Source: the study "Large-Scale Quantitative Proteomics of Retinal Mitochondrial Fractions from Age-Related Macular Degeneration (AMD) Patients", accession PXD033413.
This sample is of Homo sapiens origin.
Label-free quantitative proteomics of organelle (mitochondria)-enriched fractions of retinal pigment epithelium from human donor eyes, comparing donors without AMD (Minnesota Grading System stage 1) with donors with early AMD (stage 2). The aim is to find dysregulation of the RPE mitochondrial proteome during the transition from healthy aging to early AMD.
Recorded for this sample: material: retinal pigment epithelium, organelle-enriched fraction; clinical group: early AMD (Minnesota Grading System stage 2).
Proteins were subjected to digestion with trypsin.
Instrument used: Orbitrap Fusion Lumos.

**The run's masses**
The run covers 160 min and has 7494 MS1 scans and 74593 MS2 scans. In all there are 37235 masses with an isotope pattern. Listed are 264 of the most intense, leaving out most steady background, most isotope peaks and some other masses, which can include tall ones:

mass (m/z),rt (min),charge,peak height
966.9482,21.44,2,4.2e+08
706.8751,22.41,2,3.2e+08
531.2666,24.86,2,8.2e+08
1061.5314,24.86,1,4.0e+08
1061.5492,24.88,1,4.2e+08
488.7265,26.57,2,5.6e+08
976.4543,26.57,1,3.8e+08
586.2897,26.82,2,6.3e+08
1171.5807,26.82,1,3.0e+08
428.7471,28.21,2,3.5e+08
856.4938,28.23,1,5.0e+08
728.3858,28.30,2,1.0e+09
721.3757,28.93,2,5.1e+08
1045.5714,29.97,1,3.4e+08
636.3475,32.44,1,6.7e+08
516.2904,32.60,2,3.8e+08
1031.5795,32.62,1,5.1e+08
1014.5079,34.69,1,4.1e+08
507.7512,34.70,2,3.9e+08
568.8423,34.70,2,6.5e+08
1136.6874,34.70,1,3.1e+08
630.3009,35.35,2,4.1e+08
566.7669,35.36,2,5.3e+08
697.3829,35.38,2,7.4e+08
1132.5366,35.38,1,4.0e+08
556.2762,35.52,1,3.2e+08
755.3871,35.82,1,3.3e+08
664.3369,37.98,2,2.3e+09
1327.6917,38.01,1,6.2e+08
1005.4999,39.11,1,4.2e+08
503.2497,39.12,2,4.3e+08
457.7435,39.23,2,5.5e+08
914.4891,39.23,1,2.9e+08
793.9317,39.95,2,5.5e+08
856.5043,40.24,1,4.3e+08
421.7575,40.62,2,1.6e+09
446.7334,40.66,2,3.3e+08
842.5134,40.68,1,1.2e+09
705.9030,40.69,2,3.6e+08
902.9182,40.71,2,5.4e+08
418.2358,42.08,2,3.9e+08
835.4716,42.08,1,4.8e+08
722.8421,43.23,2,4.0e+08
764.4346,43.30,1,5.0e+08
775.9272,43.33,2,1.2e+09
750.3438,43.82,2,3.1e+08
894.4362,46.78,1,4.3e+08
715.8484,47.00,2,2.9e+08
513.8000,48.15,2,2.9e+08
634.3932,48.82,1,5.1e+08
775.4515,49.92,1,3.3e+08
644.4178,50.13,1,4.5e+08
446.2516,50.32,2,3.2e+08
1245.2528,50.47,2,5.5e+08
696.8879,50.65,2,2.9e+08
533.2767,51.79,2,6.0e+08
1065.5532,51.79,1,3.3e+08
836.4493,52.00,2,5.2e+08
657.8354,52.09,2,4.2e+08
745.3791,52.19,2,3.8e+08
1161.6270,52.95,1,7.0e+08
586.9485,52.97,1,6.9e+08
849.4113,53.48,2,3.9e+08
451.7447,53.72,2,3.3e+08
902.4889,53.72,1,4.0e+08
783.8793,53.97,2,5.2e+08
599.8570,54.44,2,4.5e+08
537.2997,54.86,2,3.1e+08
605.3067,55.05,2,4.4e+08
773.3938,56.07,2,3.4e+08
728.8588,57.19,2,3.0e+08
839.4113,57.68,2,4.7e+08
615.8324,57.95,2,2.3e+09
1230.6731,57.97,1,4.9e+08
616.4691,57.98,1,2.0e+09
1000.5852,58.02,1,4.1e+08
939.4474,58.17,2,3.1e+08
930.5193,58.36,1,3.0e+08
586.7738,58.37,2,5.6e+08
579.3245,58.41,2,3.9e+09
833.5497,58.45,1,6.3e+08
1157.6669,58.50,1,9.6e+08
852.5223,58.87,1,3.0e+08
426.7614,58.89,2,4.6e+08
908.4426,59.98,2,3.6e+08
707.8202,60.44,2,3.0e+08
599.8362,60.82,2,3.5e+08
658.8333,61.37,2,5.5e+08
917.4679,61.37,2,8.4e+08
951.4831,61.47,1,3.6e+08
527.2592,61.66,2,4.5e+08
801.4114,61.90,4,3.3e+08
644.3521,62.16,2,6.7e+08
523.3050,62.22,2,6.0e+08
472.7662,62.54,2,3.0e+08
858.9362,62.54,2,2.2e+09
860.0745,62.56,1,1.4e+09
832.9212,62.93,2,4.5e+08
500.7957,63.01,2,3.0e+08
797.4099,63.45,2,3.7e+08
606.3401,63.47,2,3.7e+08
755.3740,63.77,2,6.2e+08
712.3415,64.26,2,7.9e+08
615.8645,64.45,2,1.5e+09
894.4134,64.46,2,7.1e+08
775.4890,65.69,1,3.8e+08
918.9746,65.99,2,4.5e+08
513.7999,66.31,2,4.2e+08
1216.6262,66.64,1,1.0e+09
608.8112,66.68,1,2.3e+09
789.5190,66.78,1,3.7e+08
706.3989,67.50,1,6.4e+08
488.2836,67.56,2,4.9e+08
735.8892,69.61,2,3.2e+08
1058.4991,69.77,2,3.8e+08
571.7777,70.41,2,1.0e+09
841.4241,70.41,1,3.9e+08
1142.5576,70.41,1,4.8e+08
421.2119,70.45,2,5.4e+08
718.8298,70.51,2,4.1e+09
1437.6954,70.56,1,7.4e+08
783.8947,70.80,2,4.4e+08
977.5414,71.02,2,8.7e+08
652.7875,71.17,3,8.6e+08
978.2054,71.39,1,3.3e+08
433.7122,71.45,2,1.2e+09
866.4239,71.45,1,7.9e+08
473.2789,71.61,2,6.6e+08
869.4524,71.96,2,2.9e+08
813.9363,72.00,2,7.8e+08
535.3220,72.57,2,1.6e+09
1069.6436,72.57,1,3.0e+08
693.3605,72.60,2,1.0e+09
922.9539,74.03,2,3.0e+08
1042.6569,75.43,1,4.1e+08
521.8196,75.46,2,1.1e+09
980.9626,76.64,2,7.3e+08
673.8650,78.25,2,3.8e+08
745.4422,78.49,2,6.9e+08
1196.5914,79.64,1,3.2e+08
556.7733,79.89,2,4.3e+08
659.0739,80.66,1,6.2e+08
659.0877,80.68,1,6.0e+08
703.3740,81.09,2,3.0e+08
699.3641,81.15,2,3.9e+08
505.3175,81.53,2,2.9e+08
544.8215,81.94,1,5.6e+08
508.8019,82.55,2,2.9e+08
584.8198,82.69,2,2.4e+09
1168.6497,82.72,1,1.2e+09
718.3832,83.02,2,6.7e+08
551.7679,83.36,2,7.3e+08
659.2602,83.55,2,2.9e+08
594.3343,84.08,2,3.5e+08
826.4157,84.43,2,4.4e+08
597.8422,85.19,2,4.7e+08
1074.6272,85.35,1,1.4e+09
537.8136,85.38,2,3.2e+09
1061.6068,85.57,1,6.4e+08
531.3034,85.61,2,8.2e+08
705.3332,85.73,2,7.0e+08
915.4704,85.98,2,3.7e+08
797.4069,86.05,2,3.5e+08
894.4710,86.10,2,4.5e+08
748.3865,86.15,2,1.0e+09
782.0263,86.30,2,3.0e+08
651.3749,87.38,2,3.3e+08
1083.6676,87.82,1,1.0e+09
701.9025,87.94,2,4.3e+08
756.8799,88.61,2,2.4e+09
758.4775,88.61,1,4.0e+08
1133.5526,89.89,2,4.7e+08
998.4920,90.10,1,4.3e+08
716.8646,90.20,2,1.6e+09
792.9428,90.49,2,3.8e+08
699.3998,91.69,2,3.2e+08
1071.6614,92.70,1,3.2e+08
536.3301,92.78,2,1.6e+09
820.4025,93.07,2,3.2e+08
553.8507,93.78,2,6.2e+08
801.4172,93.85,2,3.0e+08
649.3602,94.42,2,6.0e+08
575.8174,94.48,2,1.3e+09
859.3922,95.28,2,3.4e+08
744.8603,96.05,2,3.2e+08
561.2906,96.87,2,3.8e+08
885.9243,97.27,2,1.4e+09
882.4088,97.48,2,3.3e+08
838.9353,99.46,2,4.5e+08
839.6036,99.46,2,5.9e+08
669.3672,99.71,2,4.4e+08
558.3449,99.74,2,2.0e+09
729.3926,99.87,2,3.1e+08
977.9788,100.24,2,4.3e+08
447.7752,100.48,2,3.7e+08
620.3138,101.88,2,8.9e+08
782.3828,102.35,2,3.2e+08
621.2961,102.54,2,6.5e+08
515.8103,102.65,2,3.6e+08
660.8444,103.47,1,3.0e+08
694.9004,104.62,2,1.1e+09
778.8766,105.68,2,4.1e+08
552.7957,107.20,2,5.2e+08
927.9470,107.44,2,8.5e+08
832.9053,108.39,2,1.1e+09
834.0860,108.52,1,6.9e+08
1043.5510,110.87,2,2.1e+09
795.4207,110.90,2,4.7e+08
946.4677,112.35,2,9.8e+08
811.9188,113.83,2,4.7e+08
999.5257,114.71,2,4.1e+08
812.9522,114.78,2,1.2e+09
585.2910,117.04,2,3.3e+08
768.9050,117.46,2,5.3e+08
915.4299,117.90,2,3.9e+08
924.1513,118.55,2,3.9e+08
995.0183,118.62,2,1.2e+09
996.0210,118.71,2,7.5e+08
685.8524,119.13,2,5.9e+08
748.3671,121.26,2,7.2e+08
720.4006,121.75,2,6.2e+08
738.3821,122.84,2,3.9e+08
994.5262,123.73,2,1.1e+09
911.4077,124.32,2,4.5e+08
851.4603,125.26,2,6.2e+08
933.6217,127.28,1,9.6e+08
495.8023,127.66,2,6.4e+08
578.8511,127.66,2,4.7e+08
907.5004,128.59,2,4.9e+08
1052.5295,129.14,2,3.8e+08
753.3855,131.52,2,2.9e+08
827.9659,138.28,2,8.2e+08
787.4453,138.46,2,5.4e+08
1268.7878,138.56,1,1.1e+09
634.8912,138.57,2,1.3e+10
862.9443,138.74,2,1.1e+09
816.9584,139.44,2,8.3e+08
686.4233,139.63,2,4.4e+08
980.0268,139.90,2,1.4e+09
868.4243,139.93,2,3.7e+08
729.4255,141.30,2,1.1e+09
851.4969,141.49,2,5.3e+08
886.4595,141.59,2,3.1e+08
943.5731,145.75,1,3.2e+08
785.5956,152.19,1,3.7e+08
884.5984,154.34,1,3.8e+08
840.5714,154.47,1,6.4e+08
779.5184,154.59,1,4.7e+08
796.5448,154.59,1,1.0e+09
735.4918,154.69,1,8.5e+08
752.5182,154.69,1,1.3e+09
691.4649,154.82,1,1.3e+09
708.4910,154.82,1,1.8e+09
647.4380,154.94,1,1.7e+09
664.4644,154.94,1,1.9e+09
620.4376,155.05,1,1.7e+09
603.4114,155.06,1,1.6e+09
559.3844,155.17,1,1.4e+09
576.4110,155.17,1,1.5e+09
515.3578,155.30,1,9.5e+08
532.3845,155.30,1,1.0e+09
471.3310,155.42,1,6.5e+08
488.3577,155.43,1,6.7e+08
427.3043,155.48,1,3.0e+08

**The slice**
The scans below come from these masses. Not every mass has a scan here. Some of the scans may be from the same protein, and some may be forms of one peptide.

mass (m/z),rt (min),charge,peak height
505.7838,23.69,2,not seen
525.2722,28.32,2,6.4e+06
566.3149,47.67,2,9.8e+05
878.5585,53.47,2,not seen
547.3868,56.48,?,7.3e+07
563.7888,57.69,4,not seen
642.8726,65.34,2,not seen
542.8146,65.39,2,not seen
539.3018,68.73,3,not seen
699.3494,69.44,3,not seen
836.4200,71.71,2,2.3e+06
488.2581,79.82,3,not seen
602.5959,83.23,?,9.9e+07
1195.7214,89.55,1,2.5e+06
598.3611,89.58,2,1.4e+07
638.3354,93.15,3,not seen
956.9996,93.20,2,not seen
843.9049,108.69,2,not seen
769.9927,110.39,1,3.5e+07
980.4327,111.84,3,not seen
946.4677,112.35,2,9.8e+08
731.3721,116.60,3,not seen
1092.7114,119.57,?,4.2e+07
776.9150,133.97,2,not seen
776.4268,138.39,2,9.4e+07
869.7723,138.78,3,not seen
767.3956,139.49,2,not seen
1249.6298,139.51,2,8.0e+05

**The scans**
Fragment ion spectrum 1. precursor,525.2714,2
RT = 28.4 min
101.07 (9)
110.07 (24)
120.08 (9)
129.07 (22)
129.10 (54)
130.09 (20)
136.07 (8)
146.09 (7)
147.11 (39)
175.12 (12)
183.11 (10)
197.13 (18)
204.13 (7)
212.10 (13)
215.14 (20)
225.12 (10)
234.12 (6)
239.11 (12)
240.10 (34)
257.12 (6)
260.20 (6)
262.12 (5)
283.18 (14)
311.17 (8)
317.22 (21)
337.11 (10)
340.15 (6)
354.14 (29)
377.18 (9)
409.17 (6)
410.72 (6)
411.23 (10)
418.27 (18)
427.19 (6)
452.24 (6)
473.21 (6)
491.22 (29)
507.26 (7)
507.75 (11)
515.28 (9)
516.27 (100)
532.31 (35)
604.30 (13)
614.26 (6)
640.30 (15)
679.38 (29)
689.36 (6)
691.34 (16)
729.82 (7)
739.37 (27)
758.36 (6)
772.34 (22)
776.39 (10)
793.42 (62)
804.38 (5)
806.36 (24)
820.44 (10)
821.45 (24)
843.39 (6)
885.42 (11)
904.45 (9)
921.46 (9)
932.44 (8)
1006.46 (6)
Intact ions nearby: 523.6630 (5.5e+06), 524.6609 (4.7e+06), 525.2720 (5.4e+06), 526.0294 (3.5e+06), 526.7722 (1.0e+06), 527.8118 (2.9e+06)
Fragment matches: 147.11 is y1 +K, 260.20 is y2 +I, 317.22 is y3 +G, 418.27 is y4 +T, 532.31 is y5 +N, 679.38 is y6 +F, 793.42 is y7 +N, 257.12 is b2 +QQ, 129.10 is y1-18, 130.09 is y1-17, 515.28 is y5-17, 776.39 is y7-17, 904.45 is y8-17, 452.24 is y8-18^2+, 239.11 is b2-18, 240.10 is b2-17, 354.14 is b3-17, 772.34 is b7-18, 885.42 is b8-18, 101.07 is a1, 516.27 is precursor-18^2+, 234.12 is internal-NF-28, 262.12 is internal-NF, 120.08 is imm(F)
ID: QQNFNTGIK (prob. 99%)
Protein: Spectrin alpha chain, non-erythrocytic 1 (SPTAN1, Q13813)
Probably mixed in: ELDSLNSDR, charge 2, m/z 524.75; its peaks: 175.12 is y1, 377.18 is y3, 491.22 is y4, 604.30 is y5, 691.34 is y6, 806.36 is y7

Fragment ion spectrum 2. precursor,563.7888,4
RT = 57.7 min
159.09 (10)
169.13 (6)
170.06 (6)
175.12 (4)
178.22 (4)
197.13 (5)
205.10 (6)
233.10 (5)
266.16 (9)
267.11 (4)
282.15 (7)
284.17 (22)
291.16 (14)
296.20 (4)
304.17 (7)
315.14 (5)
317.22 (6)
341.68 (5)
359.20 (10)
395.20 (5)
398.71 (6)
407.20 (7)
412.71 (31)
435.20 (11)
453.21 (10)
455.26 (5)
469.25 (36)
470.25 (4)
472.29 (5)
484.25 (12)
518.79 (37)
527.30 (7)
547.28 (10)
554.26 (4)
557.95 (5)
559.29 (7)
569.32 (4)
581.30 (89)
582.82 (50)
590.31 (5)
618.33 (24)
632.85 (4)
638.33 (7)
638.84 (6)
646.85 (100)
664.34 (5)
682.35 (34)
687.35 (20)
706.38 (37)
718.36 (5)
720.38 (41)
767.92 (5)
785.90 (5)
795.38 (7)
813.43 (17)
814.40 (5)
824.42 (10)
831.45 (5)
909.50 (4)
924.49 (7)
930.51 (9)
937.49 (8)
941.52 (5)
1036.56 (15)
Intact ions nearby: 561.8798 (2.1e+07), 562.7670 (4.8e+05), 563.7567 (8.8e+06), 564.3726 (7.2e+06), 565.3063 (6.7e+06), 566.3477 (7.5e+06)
Fragment matches: 284.17 is y2 +HK, 484.25 is y4 +AE, 581.30 is y5 +P, 291.16 is y5^2+, 682.35 is y6 +T, 341.68 is y6^2+, 407.20 is y7^2+ +M, 559.29 is b5, 687.35 is b6 +Q, 824.42 is b7 +H, 412.71 is b7^2+, 937.49 is b8 +L, 469.25 is b8^2+, 1036.56 is b9 +V, 518.79 is b9^2+, 582.82 is b10^2+ +Q, 618.33 is b11^2+ +A, 646.85 is b12^2+ +G, 720.38 is b13^2+ +F, 785.90 is b14^2+ +M, 557.95 is b15^3+ +T, 590.31 is b16^3+ +P, 266.16 is y2-18, 395.20 is y3-18, 282.15 is y5-18^2+, 664.34 is y6-18, 795.38 is y7-18, 470.25 is b4-18, 638.33 is b12-17^2+, 909.50 is a8, 205.10 is internal-GF, 233.10 is internal-MT, 267.11 is internal-EH, 435.20 is internal-PAEH
ID: RFPSAQHLVQAGFMTPAEHK (prob. 99%)
Protein: Bestrophin-1 (BEST1, O76090)

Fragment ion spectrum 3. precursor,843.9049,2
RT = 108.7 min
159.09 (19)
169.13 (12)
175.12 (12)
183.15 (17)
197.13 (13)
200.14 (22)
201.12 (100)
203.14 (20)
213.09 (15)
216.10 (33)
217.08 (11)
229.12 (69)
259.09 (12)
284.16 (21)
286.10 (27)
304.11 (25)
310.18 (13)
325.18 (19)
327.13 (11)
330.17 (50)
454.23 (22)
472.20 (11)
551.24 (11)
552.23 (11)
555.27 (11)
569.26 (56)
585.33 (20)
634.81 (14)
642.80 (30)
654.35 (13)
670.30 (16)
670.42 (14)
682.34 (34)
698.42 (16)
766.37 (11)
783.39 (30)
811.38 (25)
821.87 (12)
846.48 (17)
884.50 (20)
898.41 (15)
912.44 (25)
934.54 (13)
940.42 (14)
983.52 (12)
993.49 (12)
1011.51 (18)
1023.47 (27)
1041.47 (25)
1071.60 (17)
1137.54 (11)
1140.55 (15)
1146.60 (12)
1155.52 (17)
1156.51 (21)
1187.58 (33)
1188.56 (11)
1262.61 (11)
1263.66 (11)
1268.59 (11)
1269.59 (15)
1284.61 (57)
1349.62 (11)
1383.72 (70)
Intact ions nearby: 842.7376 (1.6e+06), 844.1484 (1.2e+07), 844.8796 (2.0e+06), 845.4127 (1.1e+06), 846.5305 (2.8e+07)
Fragment matches: 203.14 is y2 +IA, 229.12 is b2 +DI, 330.17 is b3 +T, 654.35 is b6 +PIN, 783.39 is b7 +E, 898.41 is b8 +D, 1011.51 is b9 +I, 1140.55 is b10 +E, 1269.59 is b11 +E, 766.37 is b7-17, 993.49 is b9-18, 201.12 is a2, 325.18 is internal-PIN, 454.23 is internal-PINE, 569.26 is internal-PINED, 682.34 is internal-PINEDI
ID: DITPINEDIEETNIA (prob. 99%)
Protein: Probetacellulin (BTC, P35070)

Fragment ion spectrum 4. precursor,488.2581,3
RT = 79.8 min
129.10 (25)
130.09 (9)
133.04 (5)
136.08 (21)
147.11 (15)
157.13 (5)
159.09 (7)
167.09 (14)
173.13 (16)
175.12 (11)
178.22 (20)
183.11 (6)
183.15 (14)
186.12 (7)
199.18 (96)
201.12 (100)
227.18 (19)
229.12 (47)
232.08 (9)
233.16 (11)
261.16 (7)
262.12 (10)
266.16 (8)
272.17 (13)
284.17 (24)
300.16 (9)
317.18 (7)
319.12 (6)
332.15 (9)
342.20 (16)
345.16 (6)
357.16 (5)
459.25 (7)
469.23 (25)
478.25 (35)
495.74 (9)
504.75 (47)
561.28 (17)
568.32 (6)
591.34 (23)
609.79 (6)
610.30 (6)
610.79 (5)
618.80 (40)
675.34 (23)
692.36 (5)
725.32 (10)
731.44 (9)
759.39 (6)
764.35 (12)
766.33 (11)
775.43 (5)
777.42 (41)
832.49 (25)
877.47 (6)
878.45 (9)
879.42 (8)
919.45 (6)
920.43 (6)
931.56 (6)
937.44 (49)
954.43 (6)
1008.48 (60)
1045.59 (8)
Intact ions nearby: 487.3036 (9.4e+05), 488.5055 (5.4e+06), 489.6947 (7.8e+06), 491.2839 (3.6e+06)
Fragment matches: 147.11 is y1 +K, 777.42 is y7, 1008.48 is y9 +C[Carbamidomethyl]A, 504.75 is y9^2+, 561.28 is y10^2+ +I, 618.80 is y11^2+ +D, 675.34 is y12^2+ +L, 227.18 is b2 +LL, 342.20 is b3 +D, 129.10 is y1-18, 130.09 is y1-17, 495.74 is y9-18^2+, 609.79 is y11-18^2+, 199.18 is a2, 345.16 is internal-IC[Carbamidomethyl]A, 133.04 is imm(C(cam)), 610.30 is y11-18^2+ M+1
ID: LLDIC[Carbamidomethyl]AAM[Oxidation]GLLEK (prob. 98%)
Protein: Probable bifunctional dTTP/UTP pyrophosphatase/methyltransferase protein (ASMTL, O95671)

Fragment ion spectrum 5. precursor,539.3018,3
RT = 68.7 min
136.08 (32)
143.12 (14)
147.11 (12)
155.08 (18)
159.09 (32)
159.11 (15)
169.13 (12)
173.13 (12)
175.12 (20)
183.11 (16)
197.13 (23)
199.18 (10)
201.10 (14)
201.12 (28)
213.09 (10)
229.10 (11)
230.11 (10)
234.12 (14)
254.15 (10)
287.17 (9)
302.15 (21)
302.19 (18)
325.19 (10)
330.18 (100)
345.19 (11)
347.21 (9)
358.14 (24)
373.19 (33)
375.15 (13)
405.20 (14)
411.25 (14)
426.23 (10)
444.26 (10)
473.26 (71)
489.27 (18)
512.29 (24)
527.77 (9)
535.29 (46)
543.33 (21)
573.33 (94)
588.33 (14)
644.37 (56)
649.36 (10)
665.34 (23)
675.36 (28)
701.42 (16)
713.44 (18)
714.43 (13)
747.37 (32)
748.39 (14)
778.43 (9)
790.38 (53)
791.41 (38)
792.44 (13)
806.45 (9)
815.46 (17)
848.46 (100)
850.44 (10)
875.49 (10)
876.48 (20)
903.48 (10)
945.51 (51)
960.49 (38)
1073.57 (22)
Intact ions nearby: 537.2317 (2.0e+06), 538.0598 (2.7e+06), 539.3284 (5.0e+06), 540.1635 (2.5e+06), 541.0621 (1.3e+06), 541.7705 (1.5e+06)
Fragment matches: 175.12 is y1 +R, 411.25 is y3 +HV, 512.29 is y4 +T, 675.36 is y5 +Y, 790.38 is y6 +D, 960.49 is y8 +GI, 1073.57 is y9 +L, 347.21 is b3 +KAF, 444.26 is b4 +P, 543.33 is b5 +V, 713.44 is b7 +LG, 183.11 is b2-17, 330.18 is b3-17, 136.08 is imm(Y)
ID: KAFPVLGIDYTHVR (prob. 99%)
Protein: Sodium/hydrogen exchanger 1 (SLC9A1, P19634)

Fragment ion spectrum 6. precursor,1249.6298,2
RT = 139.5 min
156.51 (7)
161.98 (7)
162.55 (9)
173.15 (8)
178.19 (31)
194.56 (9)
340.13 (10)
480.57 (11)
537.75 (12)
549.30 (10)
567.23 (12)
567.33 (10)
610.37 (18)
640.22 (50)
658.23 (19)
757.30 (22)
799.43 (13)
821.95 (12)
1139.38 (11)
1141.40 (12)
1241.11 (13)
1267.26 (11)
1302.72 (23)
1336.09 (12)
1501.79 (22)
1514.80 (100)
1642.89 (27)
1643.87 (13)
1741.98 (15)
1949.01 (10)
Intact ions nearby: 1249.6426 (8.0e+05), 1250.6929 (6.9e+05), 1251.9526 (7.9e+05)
Fragment matches: 610.37 is y5, 1302.72 is y11, 1514.80 is y13 +PD, 1642.89 is y14 +K, 821.95 is y14^2+, 1741.98 is y15 +V, 340.13 is b3 +C[Pyro-carbamidomethyl]PV, 658.23 is b6 +C[Carbamidomethyl]TG, 757.30 is b7 +V, 640.22 is b6-18, 1241.11 is precursor-17^2+
ID: C[Pyro-carbamidomethyl]PVC[Carbamidomethyl]TGVVKPDIVFFGEPLPQR (prob. 40%)
Protein: NAD-dependent protein deacetylase sirtuin-3, mitochondrial (SIRT3, Q9NTG7), if the peptide is right

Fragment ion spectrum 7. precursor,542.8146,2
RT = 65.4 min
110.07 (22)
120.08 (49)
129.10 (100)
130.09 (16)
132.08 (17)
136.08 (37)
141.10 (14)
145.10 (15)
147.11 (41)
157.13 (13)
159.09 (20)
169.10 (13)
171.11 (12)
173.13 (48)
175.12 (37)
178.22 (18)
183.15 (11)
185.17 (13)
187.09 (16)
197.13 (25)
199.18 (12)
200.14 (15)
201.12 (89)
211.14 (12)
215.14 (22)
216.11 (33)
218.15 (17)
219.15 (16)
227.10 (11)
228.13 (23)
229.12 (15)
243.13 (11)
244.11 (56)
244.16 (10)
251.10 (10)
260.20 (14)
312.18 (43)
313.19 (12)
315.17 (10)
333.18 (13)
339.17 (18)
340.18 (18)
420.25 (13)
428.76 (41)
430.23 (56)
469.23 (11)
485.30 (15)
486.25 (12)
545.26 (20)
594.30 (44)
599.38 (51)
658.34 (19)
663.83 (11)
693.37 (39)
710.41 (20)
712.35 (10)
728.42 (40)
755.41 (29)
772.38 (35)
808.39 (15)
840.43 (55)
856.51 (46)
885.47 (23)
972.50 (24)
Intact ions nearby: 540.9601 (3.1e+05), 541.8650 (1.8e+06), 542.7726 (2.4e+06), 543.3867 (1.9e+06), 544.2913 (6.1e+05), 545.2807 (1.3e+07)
Fragment matches: 147.11 is y1 +K, 260.20 is y2 +L, 599.38 is y5 +PEI, 728.42 is y6 +E, 856.51 is y7 +K, 428.76 is y7^2+, 485.30 is y8^2+ +I, 229.12 is b2 +DI, 486.25 is b4 +KE, 712.35 is b6 +PE, 129.10 is y1-18, 130.09 is y1-17, 710.41 is y6-18, 420.25 is y7-17^2+, 340.18 is b3-17, 469.23 is b4-17, 201.12 is a2
ID: DIKEPEILK (prob. 99%)
Protein: Testis-expressed protein 2 (TEX2, Q8IWB9)

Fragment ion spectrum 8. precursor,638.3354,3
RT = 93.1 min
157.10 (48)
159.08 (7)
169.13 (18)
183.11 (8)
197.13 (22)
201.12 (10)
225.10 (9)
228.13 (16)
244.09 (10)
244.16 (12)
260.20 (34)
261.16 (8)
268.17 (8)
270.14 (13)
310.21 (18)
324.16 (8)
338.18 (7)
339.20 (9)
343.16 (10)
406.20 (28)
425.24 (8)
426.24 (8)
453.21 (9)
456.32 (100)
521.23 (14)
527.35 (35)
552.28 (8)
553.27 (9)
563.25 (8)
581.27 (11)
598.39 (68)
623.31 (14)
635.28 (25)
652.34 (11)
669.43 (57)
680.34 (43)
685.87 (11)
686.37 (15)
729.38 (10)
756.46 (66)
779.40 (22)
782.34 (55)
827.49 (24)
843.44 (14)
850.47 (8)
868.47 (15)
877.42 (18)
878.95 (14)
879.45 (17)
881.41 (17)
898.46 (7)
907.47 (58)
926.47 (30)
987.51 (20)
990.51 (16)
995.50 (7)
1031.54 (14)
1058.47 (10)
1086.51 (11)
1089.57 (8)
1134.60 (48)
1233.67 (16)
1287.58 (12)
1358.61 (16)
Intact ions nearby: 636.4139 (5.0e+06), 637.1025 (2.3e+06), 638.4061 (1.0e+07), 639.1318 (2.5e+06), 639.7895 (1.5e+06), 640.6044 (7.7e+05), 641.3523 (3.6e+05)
Fragment matches: 260.20 is y2 +IK, 456.32 is y4 +PV, 527.35 is y5 +A, 598.39 is y6 +A, 669.43 is y7 +A, 756.46 is y8 +S, 827.49 is y9 +A, 1134.60 is y11 +FC[Carbamidomethyl], 1233.67 is y12 +V, 685.87 is y13^2+ +H, 729.38 is y14^2+ +S, 843.44 is y16^2+ +DL, 878.95 is y17^2+ +A, 907.47 is y18^2+ +G, 157.10 is b2 +VG, 228.13 is b3 +A, 343.16 is b4 +D, 680.34 is b7 +LSH, 779.40 is b8 +V, 926.47 is b9 +F, 1086.51 is b10 +C[Carbamidomethyl], 898.46 is y18-18^2+, 652.34 is a7, 159.08 is internal-AS, 169.13 is internal-PV-28, 183.11 is internal-LS-18, 197.13 is internal-PV, 201.12 is internal-LS, 225.10 is internal-SH, 244.09 is internal-GAD, 268.17 is internal-APV, 310.21 is internal-PVI, 324.16 is internal-SHV, 338.18 is internal-LSH, 339.20 is internal-AAPV, 453.21 is internal-DLSH, 686.37 is y13^2+ M+1, 879.45 is y17^2+ M+1
ID: VGADLSHVFC[Carbamidomethyl]ASAAAPVIK (prob. 99%)
Protein: ATP-dependent (S)-NAD(P)H-hydrate dehydratase (NAXD, Q8IW45)

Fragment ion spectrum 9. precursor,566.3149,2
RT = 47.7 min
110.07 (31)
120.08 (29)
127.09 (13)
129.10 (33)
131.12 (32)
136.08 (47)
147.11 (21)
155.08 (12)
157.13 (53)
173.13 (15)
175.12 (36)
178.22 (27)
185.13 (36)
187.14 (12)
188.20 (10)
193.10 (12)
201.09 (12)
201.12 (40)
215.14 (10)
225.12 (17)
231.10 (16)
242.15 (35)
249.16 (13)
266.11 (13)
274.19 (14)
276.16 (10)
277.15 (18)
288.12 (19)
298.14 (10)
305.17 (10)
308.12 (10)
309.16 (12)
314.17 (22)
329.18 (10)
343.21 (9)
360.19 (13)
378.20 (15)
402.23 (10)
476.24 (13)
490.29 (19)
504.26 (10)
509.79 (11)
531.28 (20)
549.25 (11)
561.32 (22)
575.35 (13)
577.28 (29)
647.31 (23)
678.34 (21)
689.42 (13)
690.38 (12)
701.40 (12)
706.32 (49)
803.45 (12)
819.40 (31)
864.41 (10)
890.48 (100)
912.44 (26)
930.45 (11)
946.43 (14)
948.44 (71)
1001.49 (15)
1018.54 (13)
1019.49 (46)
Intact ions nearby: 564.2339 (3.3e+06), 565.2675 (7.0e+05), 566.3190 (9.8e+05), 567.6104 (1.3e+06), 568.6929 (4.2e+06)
Fragment matches: 147.11 is y1 +K, 276.16 is y2 +E, 490.29 is y4 +TI, 561.32 is y5 +A, 690.38 is y6 +E, 803.45 is y7 +L, 402.23 is y7^2+, 890.48 is y8 +S, 1018.54 is y9 +Q, 242.15 is b2 +IQ, 329.18 is b3 +S, 129.10 is y1-18, 225.12 is b2-17, 314.17 is internal-LEA
ID: IQSLEATIEK (prob. 99%)
Protein: TBC1 domain family member 1 (TBC1D1, Q86TI0)

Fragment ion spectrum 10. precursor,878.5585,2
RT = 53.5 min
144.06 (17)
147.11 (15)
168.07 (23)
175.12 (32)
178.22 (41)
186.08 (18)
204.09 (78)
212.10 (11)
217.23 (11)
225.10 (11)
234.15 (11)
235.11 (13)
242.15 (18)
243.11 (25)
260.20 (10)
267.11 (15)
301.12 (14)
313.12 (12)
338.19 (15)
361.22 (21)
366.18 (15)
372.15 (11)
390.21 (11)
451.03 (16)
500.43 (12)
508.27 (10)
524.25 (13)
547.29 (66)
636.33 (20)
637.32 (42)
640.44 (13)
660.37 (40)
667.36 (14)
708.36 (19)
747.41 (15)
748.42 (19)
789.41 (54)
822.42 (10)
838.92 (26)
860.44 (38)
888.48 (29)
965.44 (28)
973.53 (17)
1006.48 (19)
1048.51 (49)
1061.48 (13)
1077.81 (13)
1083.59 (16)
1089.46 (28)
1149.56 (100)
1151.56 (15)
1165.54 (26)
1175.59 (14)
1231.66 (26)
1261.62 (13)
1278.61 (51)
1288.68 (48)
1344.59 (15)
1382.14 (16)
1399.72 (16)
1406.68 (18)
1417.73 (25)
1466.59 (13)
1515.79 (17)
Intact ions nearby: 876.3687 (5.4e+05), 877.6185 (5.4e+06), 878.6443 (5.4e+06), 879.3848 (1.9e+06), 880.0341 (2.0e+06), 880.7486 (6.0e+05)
Fragment matches: none made
ID: no peptide assigned
Some peaks fit a peptide that may have been co-isolated: FSNQETC[Carbamidomethyl]VEIGESVR, charge 2, m/z 877.90; its peaks: 175.12 is y1, 235.11 is b2, 361.22 is y3, 547.29 is y5, 660.37 is y6, 789.41 is y7, 888.48 is y8, 1048.51 is y9, 1149.56 is y10

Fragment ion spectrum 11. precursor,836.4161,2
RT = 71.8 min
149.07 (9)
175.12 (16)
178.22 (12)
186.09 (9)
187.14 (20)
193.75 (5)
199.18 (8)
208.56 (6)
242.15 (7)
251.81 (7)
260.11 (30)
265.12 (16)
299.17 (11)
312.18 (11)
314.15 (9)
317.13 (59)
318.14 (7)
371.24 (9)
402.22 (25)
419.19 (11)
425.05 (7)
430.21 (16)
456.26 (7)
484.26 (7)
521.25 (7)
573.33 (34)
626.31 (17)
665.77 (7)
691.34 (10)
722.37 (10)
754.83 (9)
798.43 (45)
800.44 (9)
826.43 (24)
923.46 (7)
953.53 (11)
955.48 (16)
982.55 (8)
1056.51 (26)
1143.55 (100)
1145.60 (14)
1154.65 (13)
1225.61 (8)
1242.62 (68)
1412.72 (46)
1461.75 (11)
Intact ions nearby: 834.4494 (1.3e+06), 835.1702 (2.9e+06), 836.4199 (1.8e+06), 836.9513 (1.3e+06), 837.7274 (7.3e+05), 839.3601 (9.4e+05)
Fragment matches: 175.12 is y1 +R, 312.18 is y2 +H, 826.43 is y6, 1056.51 is y8 +TE, 1143.55 is y9 +S, 1242.62 is y10 +V, 1412.72 is y12 +GL, 260.11 is b2 +MQ, 317.13 is b3 +G, 430.21 is b4 +L, 722.37 is y5-17, 1225.61 is y10-17, 402.22 is a4, 186.09 is internal-QG, 299.17 is internal-QGL
ID: MQGLVSTESLWQHR (prob. 99%)
Protein: FAD-dependent oxidoreductase domain-containing protein 2 (FOXRED2, Q8IWF2)

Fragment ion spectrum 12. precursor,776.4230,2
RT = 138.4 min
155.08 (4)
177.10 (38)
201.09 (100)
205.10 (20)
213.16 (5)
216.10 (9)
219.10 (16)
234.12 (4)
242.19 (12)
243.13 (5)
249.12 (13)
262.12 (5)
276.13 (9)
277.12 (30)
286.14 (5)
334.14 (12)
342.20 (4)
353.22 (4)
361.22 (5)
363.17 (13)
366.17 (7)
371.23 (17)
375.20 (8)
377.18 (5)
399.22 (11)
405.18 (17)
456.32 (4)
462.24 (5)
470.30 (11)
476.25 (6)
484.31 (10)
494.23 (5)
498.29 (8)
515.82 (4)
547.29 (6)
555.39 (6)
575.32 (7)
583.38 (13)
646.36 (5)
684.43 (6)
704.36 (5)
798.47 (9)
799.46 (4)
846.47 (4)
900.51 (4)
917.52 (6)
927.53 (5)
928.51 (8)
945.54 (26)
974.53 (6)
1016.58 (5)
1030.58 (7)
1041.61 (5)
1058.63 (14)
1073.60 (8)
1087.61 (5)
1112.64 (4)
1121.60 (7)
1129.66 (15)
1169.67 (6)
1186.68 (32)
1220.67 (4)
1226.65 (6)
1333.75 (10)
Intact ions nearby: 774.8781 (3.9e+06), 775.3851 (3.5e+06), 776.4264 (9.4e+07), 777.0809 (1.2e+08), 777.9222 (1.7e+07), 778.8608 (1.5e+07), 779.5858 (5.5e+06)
Fragment matches: 219.10 is y2 +EA, 366.17 is y3 +F, 494.23 is y5 +AG, 242.19 is b2 +LK, 371.23 is b3 +E, 484.31 is b4 +I, 583.38 is b5 +V, 684.43 is b6 +T, 798.47 is b7 +N, 945.54 is b8 +F, 1058.63 is b9 +L, 1129.66 is b10 +A, 1186.68 is b11 +G, 1333.75 is b12 +F, 201.09 is y2-18, 405.18 is y4-18, 353.22 is b3-18, 927.53 is b8-18, 928.51 is b8-17, 1041.61 is b9-17, 1112.64 is b10-17, 1169.67 is b11-17, 456.32 is a4, 555.39 is a5, 177.10 is internal-GF-28, 205.10 is internal-GF, 213.16 is internal-IV, 216.10 is internal-TN, 234.12 is internal-NF-28, 243.13 is internal-EI, 249.12 is internal-FE-28, 262.12 is internal-NF, 276.13 is internal-AGF, 277.12 is internal-FE, 334.14 is internal-GFE, 342.20 is internal-EIV, 363.17 is internal-TNF, 375.20 is internal-NFL, 462.24 is internal-VTNF, 470.30 is internal-KEIV, 476.25 is internal-TNFL
ID: LKEIVTNFLAGFEA (prob. 99%)
Protein: ATP synthase F(1) complex subunit alpha, mitochondrial (ATP5F1A, P25705)

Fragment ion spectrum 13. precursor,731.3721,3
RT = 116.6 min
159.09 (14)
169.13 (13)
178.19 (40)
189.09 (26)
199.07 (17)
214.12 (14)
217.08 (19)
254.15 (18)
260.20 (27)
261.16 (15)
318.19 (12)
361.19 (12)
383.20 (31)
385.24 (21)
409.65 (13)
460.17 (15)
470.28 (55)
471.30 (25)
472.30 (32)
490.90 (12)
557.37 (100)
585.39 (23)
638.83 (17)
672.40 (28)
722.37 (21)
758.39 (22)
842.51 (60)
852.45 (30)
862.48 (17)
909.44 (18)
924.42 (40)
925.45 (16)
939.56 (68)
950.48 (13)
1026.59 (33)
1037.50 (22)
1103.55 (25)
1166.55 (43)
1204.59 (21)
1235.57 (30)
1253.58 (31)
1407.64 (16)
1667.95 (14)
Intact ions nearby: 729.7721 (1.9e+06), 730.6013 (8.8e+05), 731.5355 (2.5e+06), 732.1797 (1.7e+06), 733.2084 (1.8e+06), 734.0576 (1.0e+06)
Fragment matches: 260.20 is y2 +IK, 557.37 is y5 +PSI, 672.40 is y6 +D, 842.51 is y8 +GI, 939.56 is y9 +P, 470.28 is y9^2+, 1026.59 is y10 +S, 217.08 is b2 +DT, 460.17 is b4 +QD, 924.42 is b8, 1037.50 is b9 +L, 1166.55 is b10 +E, 1253.58 is b11 +S, 1407.64 is b13 +PG, 199.07 is b2-18, 1235.57 is b11-18, 189.09 is a2, 383.20 is internal-PGID
ID: DTQDIVHDLESPGIDPSIIK (prob. 99%)
Protein: Microtubule-actin cross-linking factor 1, isoforms 1/2/3/4/5 (MACF1, Q9UPN3)

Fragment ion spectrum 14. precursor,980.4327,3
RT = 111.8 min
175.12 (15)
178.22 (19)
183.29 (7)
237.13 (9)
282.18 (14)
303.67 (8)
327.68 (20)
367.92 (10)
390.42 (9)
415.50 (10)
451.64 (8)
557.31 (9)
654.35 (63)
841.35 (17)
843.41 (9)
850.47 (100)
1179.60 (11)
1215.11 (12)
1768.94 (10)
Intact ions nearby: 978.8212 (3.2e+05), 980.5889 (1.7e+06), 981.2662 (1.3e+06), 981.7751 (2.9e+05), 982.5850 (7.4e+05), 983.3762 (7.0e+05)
Fragment matches: none made
ID: not identified

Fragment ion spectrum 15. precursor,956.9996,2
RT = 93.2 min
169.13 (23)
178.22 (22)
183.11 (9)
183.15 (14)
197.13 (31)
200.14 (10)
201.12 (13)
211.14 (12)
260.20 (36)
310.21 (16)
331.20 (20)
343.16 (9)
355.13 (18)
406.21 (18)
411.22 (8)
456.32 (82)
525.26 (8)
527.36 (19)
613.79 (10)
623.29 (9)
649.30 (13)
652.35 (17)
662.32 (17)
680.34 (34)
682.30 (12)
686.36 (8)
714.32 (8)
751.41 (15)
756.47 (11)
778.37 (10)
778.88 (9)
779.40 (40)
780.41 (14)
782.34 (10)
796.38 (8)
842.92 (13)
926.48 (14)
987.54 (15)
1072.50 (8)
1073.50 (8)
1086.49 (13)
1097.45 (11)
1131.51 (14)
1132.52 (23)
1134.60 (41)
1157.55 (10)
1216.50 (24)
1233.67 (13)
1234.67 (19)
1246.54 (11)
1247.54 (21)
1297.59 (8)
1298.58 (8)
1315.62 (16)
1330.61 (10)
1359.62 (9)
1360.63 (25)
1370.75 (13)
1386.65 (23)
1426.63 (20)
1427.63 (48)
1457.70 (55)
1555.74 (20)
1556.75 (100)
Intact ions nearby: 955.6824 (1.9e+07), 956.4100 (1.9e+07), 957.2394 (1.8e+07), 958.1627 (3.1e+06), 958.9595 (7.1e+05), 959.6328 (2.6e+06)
Same neutral mass as scan 8, in a different charge state and at about the same time. Recurring here: scan 8's b9, b10, y2, y4, y5, y8, y11 and y12.
Fragment matches: 260.20 is y2 +IK, 456.32 is y4 +PV, 527.36 is y5 +A, 756.47 is y8 +SAA, 987.54 is y10 +C[Carbamidomethyl]A, 1134.60 is y11 +F, 1233.67 is y12 +V, 1370.75 is y13 +H, 343.16 is b4, 680.34 is b7 +LSH, 779.40 is b8 +V, 926.48 is b9 +F, 1086.49 is b10 +C[Carbamidomethyl], 1157.55 is b11 +A, 1315.62 is b13 +SA, 1386.65 is b14 +A, 1457.70 is b15 +A, 525.26 is b6-18, 662.32 is b7-18, 613.79 is b12-18^2+, 1297.59 is b13-18, 649.30 is b13-18^2+, 200.14 is a3, 652.35 is a7, 169.13 is internal-PV-28, 183.11 is internal-LS-18, 197.13 is internal-PV, 201.12 is internal-LS, 310.21 is internal-PVI, 1234.67 is y12 M+1, 1298.58 is b13-18 M+1
ID: VGADLSHVFC[Carbamidomethyl]ASAAAPVIK (prob. 99%)
Protein: ATP-dependent (S)-NAD(P)H-hydrate dehydratase (NAXD, Q8IW45)

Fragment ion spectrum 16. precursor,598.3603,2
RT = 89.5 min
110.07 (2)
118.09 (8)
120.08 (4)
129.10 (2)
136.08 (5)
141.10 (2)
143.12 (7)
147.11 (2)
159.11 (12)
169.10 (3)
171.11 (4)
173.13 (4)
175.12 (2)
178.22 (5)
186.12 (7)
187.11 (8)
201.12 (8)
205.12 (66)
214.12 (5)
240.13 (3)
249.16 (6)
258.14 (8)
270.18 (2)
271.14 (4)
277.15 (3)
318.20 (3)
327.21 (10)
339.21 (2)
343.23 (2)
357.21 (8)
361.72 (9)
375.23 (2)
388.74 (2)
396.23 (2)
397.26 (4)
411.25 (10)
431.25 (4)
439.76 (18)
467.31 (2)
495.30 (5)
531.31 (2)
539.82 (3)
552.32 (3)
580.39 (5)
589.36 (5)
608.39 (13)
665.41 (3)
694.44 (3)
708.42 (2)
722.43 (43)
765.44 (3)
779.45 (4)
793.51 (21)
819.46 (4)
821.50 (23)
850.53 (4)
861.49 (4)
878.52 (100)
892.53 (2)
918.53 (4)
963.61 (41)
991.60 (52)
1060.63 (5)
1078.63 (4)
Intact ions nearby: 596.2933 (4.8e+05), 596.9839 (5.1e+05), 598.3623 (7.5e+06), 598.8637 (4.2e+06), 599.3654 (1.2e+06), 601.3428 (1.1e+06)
Fragment matches: 118.09 is y1 +V, 205.12 is y2 +S, 318.20 is y3 +L, 375.23 is y4 +G, 171.11 is b2 +GI, 327.21 is b3 +R, 495.30 is b5 +PA, 608.39 is b6 +I, 722.43 is b7 +N, 361.72 is b7^2+, 821.50 is b8 +V, 411.25 is b8^2+, 878.52 is b9 +G, 439.76 is b9^2+, 991.60 is b10 +L, 1078.63 is b11 +S, 539.82 is b11^2+, 187.11 is y2-18, 357.21 is y4-18, 861.49 is b9-17, 431.25 is b9-17^2+, 1060.63 is b11-18, 531.31 is b11-17^2+, 143.12 is a2, 467.31 is a5, 580.39 is a6, 694.44 is a7, 793.51 is a8, 850.53 is a9, 963.61 is a10, 589.36 is precursor-18^2+, 141.10 is internal-PA-28, 169.10 is internal-PA, 173.13 is internal-LS-28, 186.12 is internal-NV-28, 201.12 is internal-LS, 214.12 is internal-NV, 240.13 is internal-GLS-18, 258.14 is internal-GLS, 270.18 is internal-VGL, 271.14 is internal-NVG, 396.23 is internal-PAIN
ID: GIRPAINVGLSV (prob. 99%)
Protein: ATP synthase F(1) complex subunit alpha, mitochondrial (ATP5F1A, P25705)

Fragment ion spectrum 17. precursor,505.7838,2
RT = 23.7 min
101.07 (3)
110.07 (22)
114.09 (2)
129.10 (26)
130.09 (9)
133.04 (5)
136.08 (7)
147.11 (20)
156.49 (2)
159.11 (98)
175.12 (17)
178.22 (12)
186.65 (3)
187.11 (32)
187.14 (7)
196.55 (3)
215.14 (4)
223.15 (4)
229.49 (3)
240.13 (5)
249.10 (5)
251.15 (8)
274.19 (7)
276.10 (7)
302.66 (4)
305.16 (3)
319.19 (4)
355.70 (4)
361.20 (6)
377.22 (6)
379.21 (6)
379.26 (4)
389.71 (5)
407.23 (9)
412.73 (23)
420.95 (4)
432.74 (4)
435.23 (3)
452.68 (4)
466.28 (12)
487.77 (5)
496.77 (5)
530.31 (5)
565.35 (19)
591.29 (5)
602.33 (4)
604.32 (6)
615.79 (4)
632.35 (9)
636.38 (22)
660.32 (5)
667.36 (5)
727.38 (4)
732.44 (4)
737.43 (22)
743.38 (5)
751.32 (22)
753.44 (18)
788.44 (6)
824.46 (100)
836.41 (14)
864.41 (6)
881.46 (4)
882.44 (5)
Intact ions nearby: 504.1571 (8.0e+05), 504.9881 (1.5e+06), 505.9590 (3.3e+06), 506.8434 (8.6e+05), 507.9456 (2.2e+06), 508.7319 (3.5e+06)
Fragment matches: 175.12 is y1 +R, 466.28 is y3 +YK, 565.35 is y4 +V, 636.38 is y5 +A, 737.43 is y6 +T, 824.46 is y7 +S, 412.73 is y7^2+, 187.11 is b2 +SV, 159.11 is a2, 136.08 is imm(Y)
ID: SVSTAVYKR (prob. 99%)
Protein: Bestrophin-1 (BEST1, O76090) (or a close relative)

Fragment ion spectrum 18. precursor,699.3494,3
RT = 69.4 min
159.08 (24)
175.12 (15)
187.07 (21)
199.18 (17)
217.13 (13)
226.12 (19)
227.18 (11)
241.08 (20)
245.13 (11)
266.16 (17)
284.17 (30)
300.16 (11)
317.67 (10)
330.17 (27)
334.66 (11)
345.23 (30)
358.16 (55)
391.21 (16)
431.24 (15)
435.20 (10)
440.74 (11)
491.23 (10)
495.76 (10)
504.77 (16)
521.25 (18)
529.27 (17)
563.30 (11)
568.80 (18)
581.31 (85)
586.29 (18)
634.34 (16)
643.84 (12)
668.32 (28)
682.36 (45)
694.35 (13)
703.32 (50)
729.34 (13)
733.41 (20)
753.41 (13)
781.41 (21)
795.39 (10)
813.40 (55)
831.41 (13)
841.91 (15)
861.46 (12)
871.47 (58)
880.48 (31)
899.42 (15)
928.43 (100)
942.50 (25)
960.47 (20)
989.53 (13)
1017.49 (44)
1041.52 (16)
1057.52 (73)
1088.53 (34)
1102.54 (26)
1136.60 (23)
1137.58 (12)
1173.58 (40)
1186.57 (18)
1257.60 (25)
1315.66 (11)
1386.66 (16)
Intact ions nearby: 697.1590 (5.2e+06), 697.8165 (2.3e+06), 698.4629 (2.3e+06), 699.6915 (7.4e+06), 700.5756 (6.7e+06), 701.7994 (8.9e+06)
Relative to scan 2, the neutral mass is about 156.10 Da lighter. Recurring here: scan 2's y2, y5 and y6. Shifted by that mass, divided by the ion's charge: that scan's b7 to 668.32 (b6 here), b7^2+ to 334.66 (b6^2+ here), b8 to 781.41 (b7 here), b8^2+ to 391.21 (b7^2+ here), b9 to 880.48 (b8 here).
Fragment matches: 284.17 is y2 +HK, 581.31 is y5 +PAE, 682.36 is y6 +T, 813.40 is y7 +M, 960.47 is y8 +F, 1017.49 is y9 +G, 1088.53 is y10 +A, 1315.66 is y12 +VQ, 245.13 is b2 +FP, 668.32 is b6, 334.66 is b6^2+, 781.41 is b7 +L, 391.21 is b7^2+, 880.48 is b8 +V, 440.74 is b8^2+, 504.77 is b9^2+ +Q, 1136.60 is b11 +AG, 568.80 is b11^2+, 266.16 is y2-18, 563.30 is y5-18, 795.39 is y7-18, 495.76 is b9-18^2+, 217.13 is a2, 753.41 is a7, 435.20 is internal-PAEH, 521.25 is internal-PSAQH, 634.34 is internal-PSAQHL
ID: FPSAQHLVQAGFMTPAEHK (prob. 99%)
Protein: Bestrophin-1 (BEST1, O76090)

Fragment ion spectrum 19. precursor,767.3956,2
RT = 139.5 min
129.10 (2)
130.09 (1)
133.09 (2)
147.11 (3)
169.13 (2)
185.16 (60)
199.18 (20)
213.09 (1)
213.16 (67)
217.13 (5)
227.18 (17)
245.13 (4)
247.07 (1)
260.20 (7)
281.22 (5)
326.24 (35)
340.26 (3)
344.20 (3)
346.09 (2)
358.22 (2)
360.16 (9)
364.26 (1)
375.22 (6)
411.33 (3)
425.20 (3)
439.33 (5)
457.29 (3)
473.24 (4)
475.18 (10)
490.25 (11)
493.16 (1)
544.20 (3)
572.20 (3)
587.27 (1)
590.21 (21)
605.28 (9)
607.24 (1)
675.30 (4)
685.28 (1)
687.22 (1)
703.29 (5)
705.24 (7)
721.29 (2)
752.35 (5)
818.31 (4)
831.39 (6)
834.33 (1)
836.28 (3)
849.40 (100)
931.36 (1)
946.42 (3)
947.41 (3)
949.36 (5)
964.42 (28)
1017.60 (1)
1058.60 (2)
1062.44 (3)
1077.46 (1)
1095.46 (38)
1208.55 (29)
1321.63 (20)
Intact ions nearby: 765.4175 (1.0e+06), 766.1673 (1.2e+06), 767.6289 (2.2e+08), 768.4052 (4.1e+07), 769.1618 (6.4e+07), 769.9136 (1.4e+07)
Fragment matches: 147.11 is y1 +K, 260.20 is y2 +L, 375.22 is y3 +D, 490.25 is y4 +D, 605.28 is y5 +D, 752.35 is y6 +F, 849.40 is y7 +P, 425.20 is y7^2+, 964.42 is y8 +D, 1095.46 is y9 +M, 1208.55 is y10 +L, 1321.63 is y11 +I, 213.16 is b2 +VI, 326.24 is b3 +I, 439.33 is b4 +L, 129.10 is y1-18, 130.09 is y1-17, 587.27 is y5-18, 831.39 is y7-18, 946.42 is y8-18, 1077.46 is y9-18, 185.16 is a2, 411.33 is a4, 199.18 is internal-II-28, 213.09 is internal-DP, 217.13 is internal-LM-28, 227.18 is internal-II, 245.13 is internal-LM, 247.07 is internal-MD, 340.26 is internal-IIL, 346.09 is internal-DDD, 358.22 is internal-ILM, 360.16 is internal-LMD, 473.24 is internal-ILMD, 475.18 is internal-DPFD, 493.16 is internal-FDDD, 590.21 is internal-PFDDD, 703.29 is internal-PFDDDL, 947.41 is y8-18 M+1
ID: VIILMDPFDDDLK (prob. 99%)
Protein: Long-chain-fatty-acid--CoA ligase 5 (ACSL5, Q9ULC5)

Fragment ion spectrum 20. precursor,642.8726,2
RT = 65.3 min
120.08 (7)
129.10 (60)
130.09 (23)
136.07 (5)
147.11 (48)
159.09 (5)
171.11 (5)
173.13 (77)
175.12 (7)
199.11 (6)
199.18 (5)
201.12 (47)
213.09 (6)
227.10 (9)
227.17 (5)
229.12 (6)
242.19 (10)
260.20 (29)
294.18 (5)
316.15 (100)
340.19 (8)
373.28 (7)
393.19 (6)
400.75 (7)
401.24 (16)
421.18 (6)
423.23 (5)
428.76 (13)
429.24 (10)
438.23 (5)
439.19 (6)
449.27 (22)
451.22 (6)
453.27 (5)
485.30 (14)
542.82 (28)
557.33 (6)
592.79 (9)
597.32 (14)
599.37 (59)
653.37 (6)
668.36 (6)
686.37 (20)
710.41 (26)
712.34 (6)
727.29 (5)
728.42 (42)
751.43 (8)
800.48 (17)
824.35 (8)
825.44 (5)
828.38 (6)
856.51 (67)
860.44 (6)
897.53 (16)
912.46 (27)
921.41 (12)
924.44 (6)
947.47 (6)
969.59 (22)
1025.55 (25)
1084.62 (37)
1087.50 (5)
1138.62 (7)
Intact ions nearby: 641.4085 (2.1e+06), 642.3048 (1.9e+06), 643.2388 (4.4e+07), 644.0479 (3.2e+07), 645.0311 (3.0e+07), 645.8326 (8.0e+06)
Against scan 7, the neutral mass is about 200.12 Da heavier. Recurring here: scan 7's y1, y2, y5, y6, y7, y7^2+ and y8^2+. Shifted by that mass: that scan's b2 to 429.24 (b4 here), b4 to 686.37 (b6 here), b6 to 912.46 (b8 here).
Fragment matches: 147.11 is y1 +K, 260.20 is y2 +L, 373.28 is y3 +I, 599.37 is y5 +PE, 728.42 is y6 +E, 856.51 is y7 +K, 428.76 is y7^2+, 969.59 is y8 +I, 485.30 is y8^2+, 1084.62 is y9 +D, 542.82 is y9^2+, 201.12 is b2 +SL, 316.15 is b3 +D, 429.24 is b4 +I, 557.33 is b5 +K, 686.37 is b6 +E, 912.46 is b8 +PE, 1025.55 is b9 +I, 1138.62 is b10 +L, 129.10 is y1-18, 130.09 is y1-17, 242.19 is y2-18, 710.41 is y6-18, 668.36 is b6-18, 173.13 is a2, 401.24 is a4, 199.11 is internal-EP-28, 199.18 is internal-IL-28, 227.10 is internal-EP, 227.17 is internal-IL, 229.12 is internal-LD, 340.19 is internal-PEI, 453.27 is internal-PEIL
ID: SLDIKEPEILK (prob. 99%)
Protein: Testis-expressed protein 2 (TEX2, Q8IWB9)

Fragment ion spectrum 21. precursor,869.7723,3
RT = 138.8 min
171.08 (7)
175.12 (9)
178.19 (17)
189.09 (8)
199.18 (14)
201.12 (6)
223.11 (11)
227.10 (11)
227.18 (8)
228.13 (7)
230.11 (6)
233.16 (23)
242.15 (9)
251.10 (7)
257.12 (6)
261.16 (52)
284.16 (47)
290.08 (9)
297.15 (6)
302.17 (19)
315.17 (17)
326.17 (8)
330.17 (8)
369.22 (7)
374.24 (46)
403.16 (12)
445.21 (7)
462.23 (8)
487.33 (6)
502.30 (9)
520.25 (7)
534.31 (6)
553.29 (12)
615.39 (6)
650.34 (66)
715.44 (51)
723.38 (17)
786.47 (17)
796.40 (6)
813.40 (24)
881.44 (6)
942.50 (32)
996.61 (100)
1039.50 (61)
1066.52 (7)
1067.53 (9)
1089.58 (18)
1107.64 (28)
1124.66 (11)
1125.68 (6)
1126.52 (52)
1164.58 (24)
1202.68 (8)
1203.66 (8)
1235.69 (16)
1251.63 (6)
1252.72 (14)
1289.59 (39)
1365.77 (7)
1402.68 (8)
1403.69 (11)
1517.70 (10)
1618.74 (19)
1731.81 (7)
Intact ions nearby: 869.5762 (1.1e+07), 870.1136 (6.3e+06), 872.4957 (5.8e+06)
Fragment matches: 175.12 is y1 +R, 553.29 is y5, 650.34 is y6 +P, 813.40 is y7 +Y, 1039.50 is y9 +PE, 520.25 is y9^2+, 1126.52 is y10 +S, 1289.59 is y11 +Y, 1402.68 is y12 +L, 1517.70 is y13 +D, 1618.74 is y14 +T, 1731.81 is y15 +L, 189.09 is b2 +ST, 302.17 is b3 +L, 1251.63 is y22-18^2+, 171.08 is b2-18, 284.16 is b3-18, 297.15 is internal-INS-18, 315.17 is internal-INS, 462.23 is internal-NSLF, 1403.69 is y12 M+1
ID: STLINSLFLTDLYSPEYPGPSHR (prob. 99%)
Protein: Septin-7 (SEPTIN7, Q16181)
Probably mixed in: LFLLQQPLAPSGLTLK, charge 2, m/z 870.03; its peaks: 261.16 is b2, 374.24 is b3, 487.33 is b4, 615.39 is b5, 715.44 is y7, 786.47 is y8, 996.61 is y10, 1124.66 is y11, 1252.72 is y12

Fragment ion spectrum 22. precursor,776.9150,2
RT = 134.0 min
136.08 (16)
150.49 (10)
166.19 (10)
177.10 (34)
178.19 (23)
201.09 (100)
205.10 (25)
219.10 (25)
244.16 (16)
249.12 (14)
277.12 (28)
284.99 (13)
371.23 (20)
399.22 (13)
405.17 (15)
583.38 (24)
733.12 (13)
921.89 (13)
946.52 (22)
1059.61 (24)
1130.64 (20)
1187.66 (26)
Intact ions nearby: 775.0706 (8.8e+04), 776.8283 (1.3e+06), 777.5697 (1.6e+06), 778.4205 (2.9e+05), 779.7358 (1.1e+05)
Relative to scan 12, the neutral mass is about 0.98 Da heavier. Shared peaks include that scan's b3, b5 and y2. Moved by the same mass: that scan's b8 to 946.52, b9 to 1059.61, b10 to 1130.64, b11 to 1187.66.
Fragment matches: 219.10 is y2 +EA, 371.23 is b3 +LKE, 583.38 is b5 +IV, 946.52 is b8 +TN[Deamidated]F, 1059.61 is b9 +L, 1130.64 is b10 +A, 1187.66 is b11 +G, 201.09 is y2-18, 405.17 is y4-18, 177.10 is internal-GF-28, 205.10 is internal-GF, 249.12 is internal-FE-28, 277.12 is internal-FE
ID: LKEIVTN[Deamidated]FLAGFEA (prob. 95%)
Protein: ATP synthase F(1) complex subunit alpha, mitochondrial (ATP5F1A, P25705)

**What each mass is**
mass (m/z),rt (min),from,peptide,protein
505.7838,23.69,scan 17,SVSTAVYKR,BEST1 (or a close relative)
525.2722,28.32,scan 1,QQNFNTGIK,SPTAN1
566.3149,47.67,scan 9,IQSLEATIEK,TBC1D1
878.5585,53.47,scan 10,unlabelled,-
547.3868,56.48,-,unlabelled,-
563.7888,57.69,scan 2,RFPSAQHLVQAGFMTPAEHK,BEST1
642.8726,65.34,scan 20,SLDIKEPEILK,TEX2
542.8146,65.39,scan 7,DIKEPEILK,TEX2
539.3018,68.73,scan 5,KAFPVLGIDYTHVR,SLC9A1
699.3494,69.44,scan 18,FPSAQHLVQAGFMTPAEHK,BEST1
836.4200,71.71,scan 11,MQGLVSTESLWQHR,FOXRED2
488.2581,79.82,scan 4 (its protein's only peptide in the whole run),LLDIC[Carbamidomethyl]AAM[Oxidation]GLLEK,ASMTL (rests on one peptide)
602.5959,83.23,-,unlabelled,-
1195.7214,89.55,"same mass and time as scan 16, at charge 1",GIRPAINVGLSV,ATP5F1A
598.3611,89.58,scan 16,GIRPAINVGLSV,ATP5F1A
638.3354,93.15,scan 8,VGADLSHVFC[Carbamidomethyl]ASAAAPVIK,NAXD
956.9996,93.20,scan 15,VGADLSHVFC[Carbamidomethyl]ASAAAPVIK,NAXD
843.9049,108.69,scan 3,DITPINEDIEETNIA,BTC
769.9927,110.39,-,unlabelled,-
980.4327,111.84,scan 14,unlabelled,-
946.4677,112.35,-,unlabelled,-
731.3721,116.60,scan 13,DTQDIVHDLESPGIDPSIIK,MACF1
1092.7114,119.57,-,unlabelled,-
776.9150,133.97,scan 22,LKEIVTN[Deamidated]FLAGFEA,ATP5F1A
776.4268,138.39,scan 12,LKEIVTNFLAGFEA,ATP5F1A
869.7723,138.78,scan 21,STLINSLFLTDLYSPEYPGPSHR,SEPTIN7
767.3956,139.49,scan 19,VIILMDPFDDDLK,ACSL5
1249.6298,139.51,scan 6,C[Pyro-carbamidomethyl]PVC[Carbamidomethyl]TGVVKPDIVFFGEPLPQR (only a guess),"SIRT3, if the peptide is right"

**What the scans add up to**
- Scans 2, 17 and 18: 3 peptides of Bestrophin-1 (BEST1, O76090). These scans cover residues 142-169 of its 585 residues. 1 of the peptides could also come from a close relative.
- Scans 7 and 20: 2 peptides of Testis-expressed protein 2 (TEX2, Q8IWB9). These scans cover residues 538-548 of its 1127 residues.
- Scans 12, 16 and 22: 2 peptides of ATP synthase F(1) complex subunit alpha, mitochondrial (ATP5F1A, P25705). These scans cover residues 403-414 and 540-553 of its 553 residues.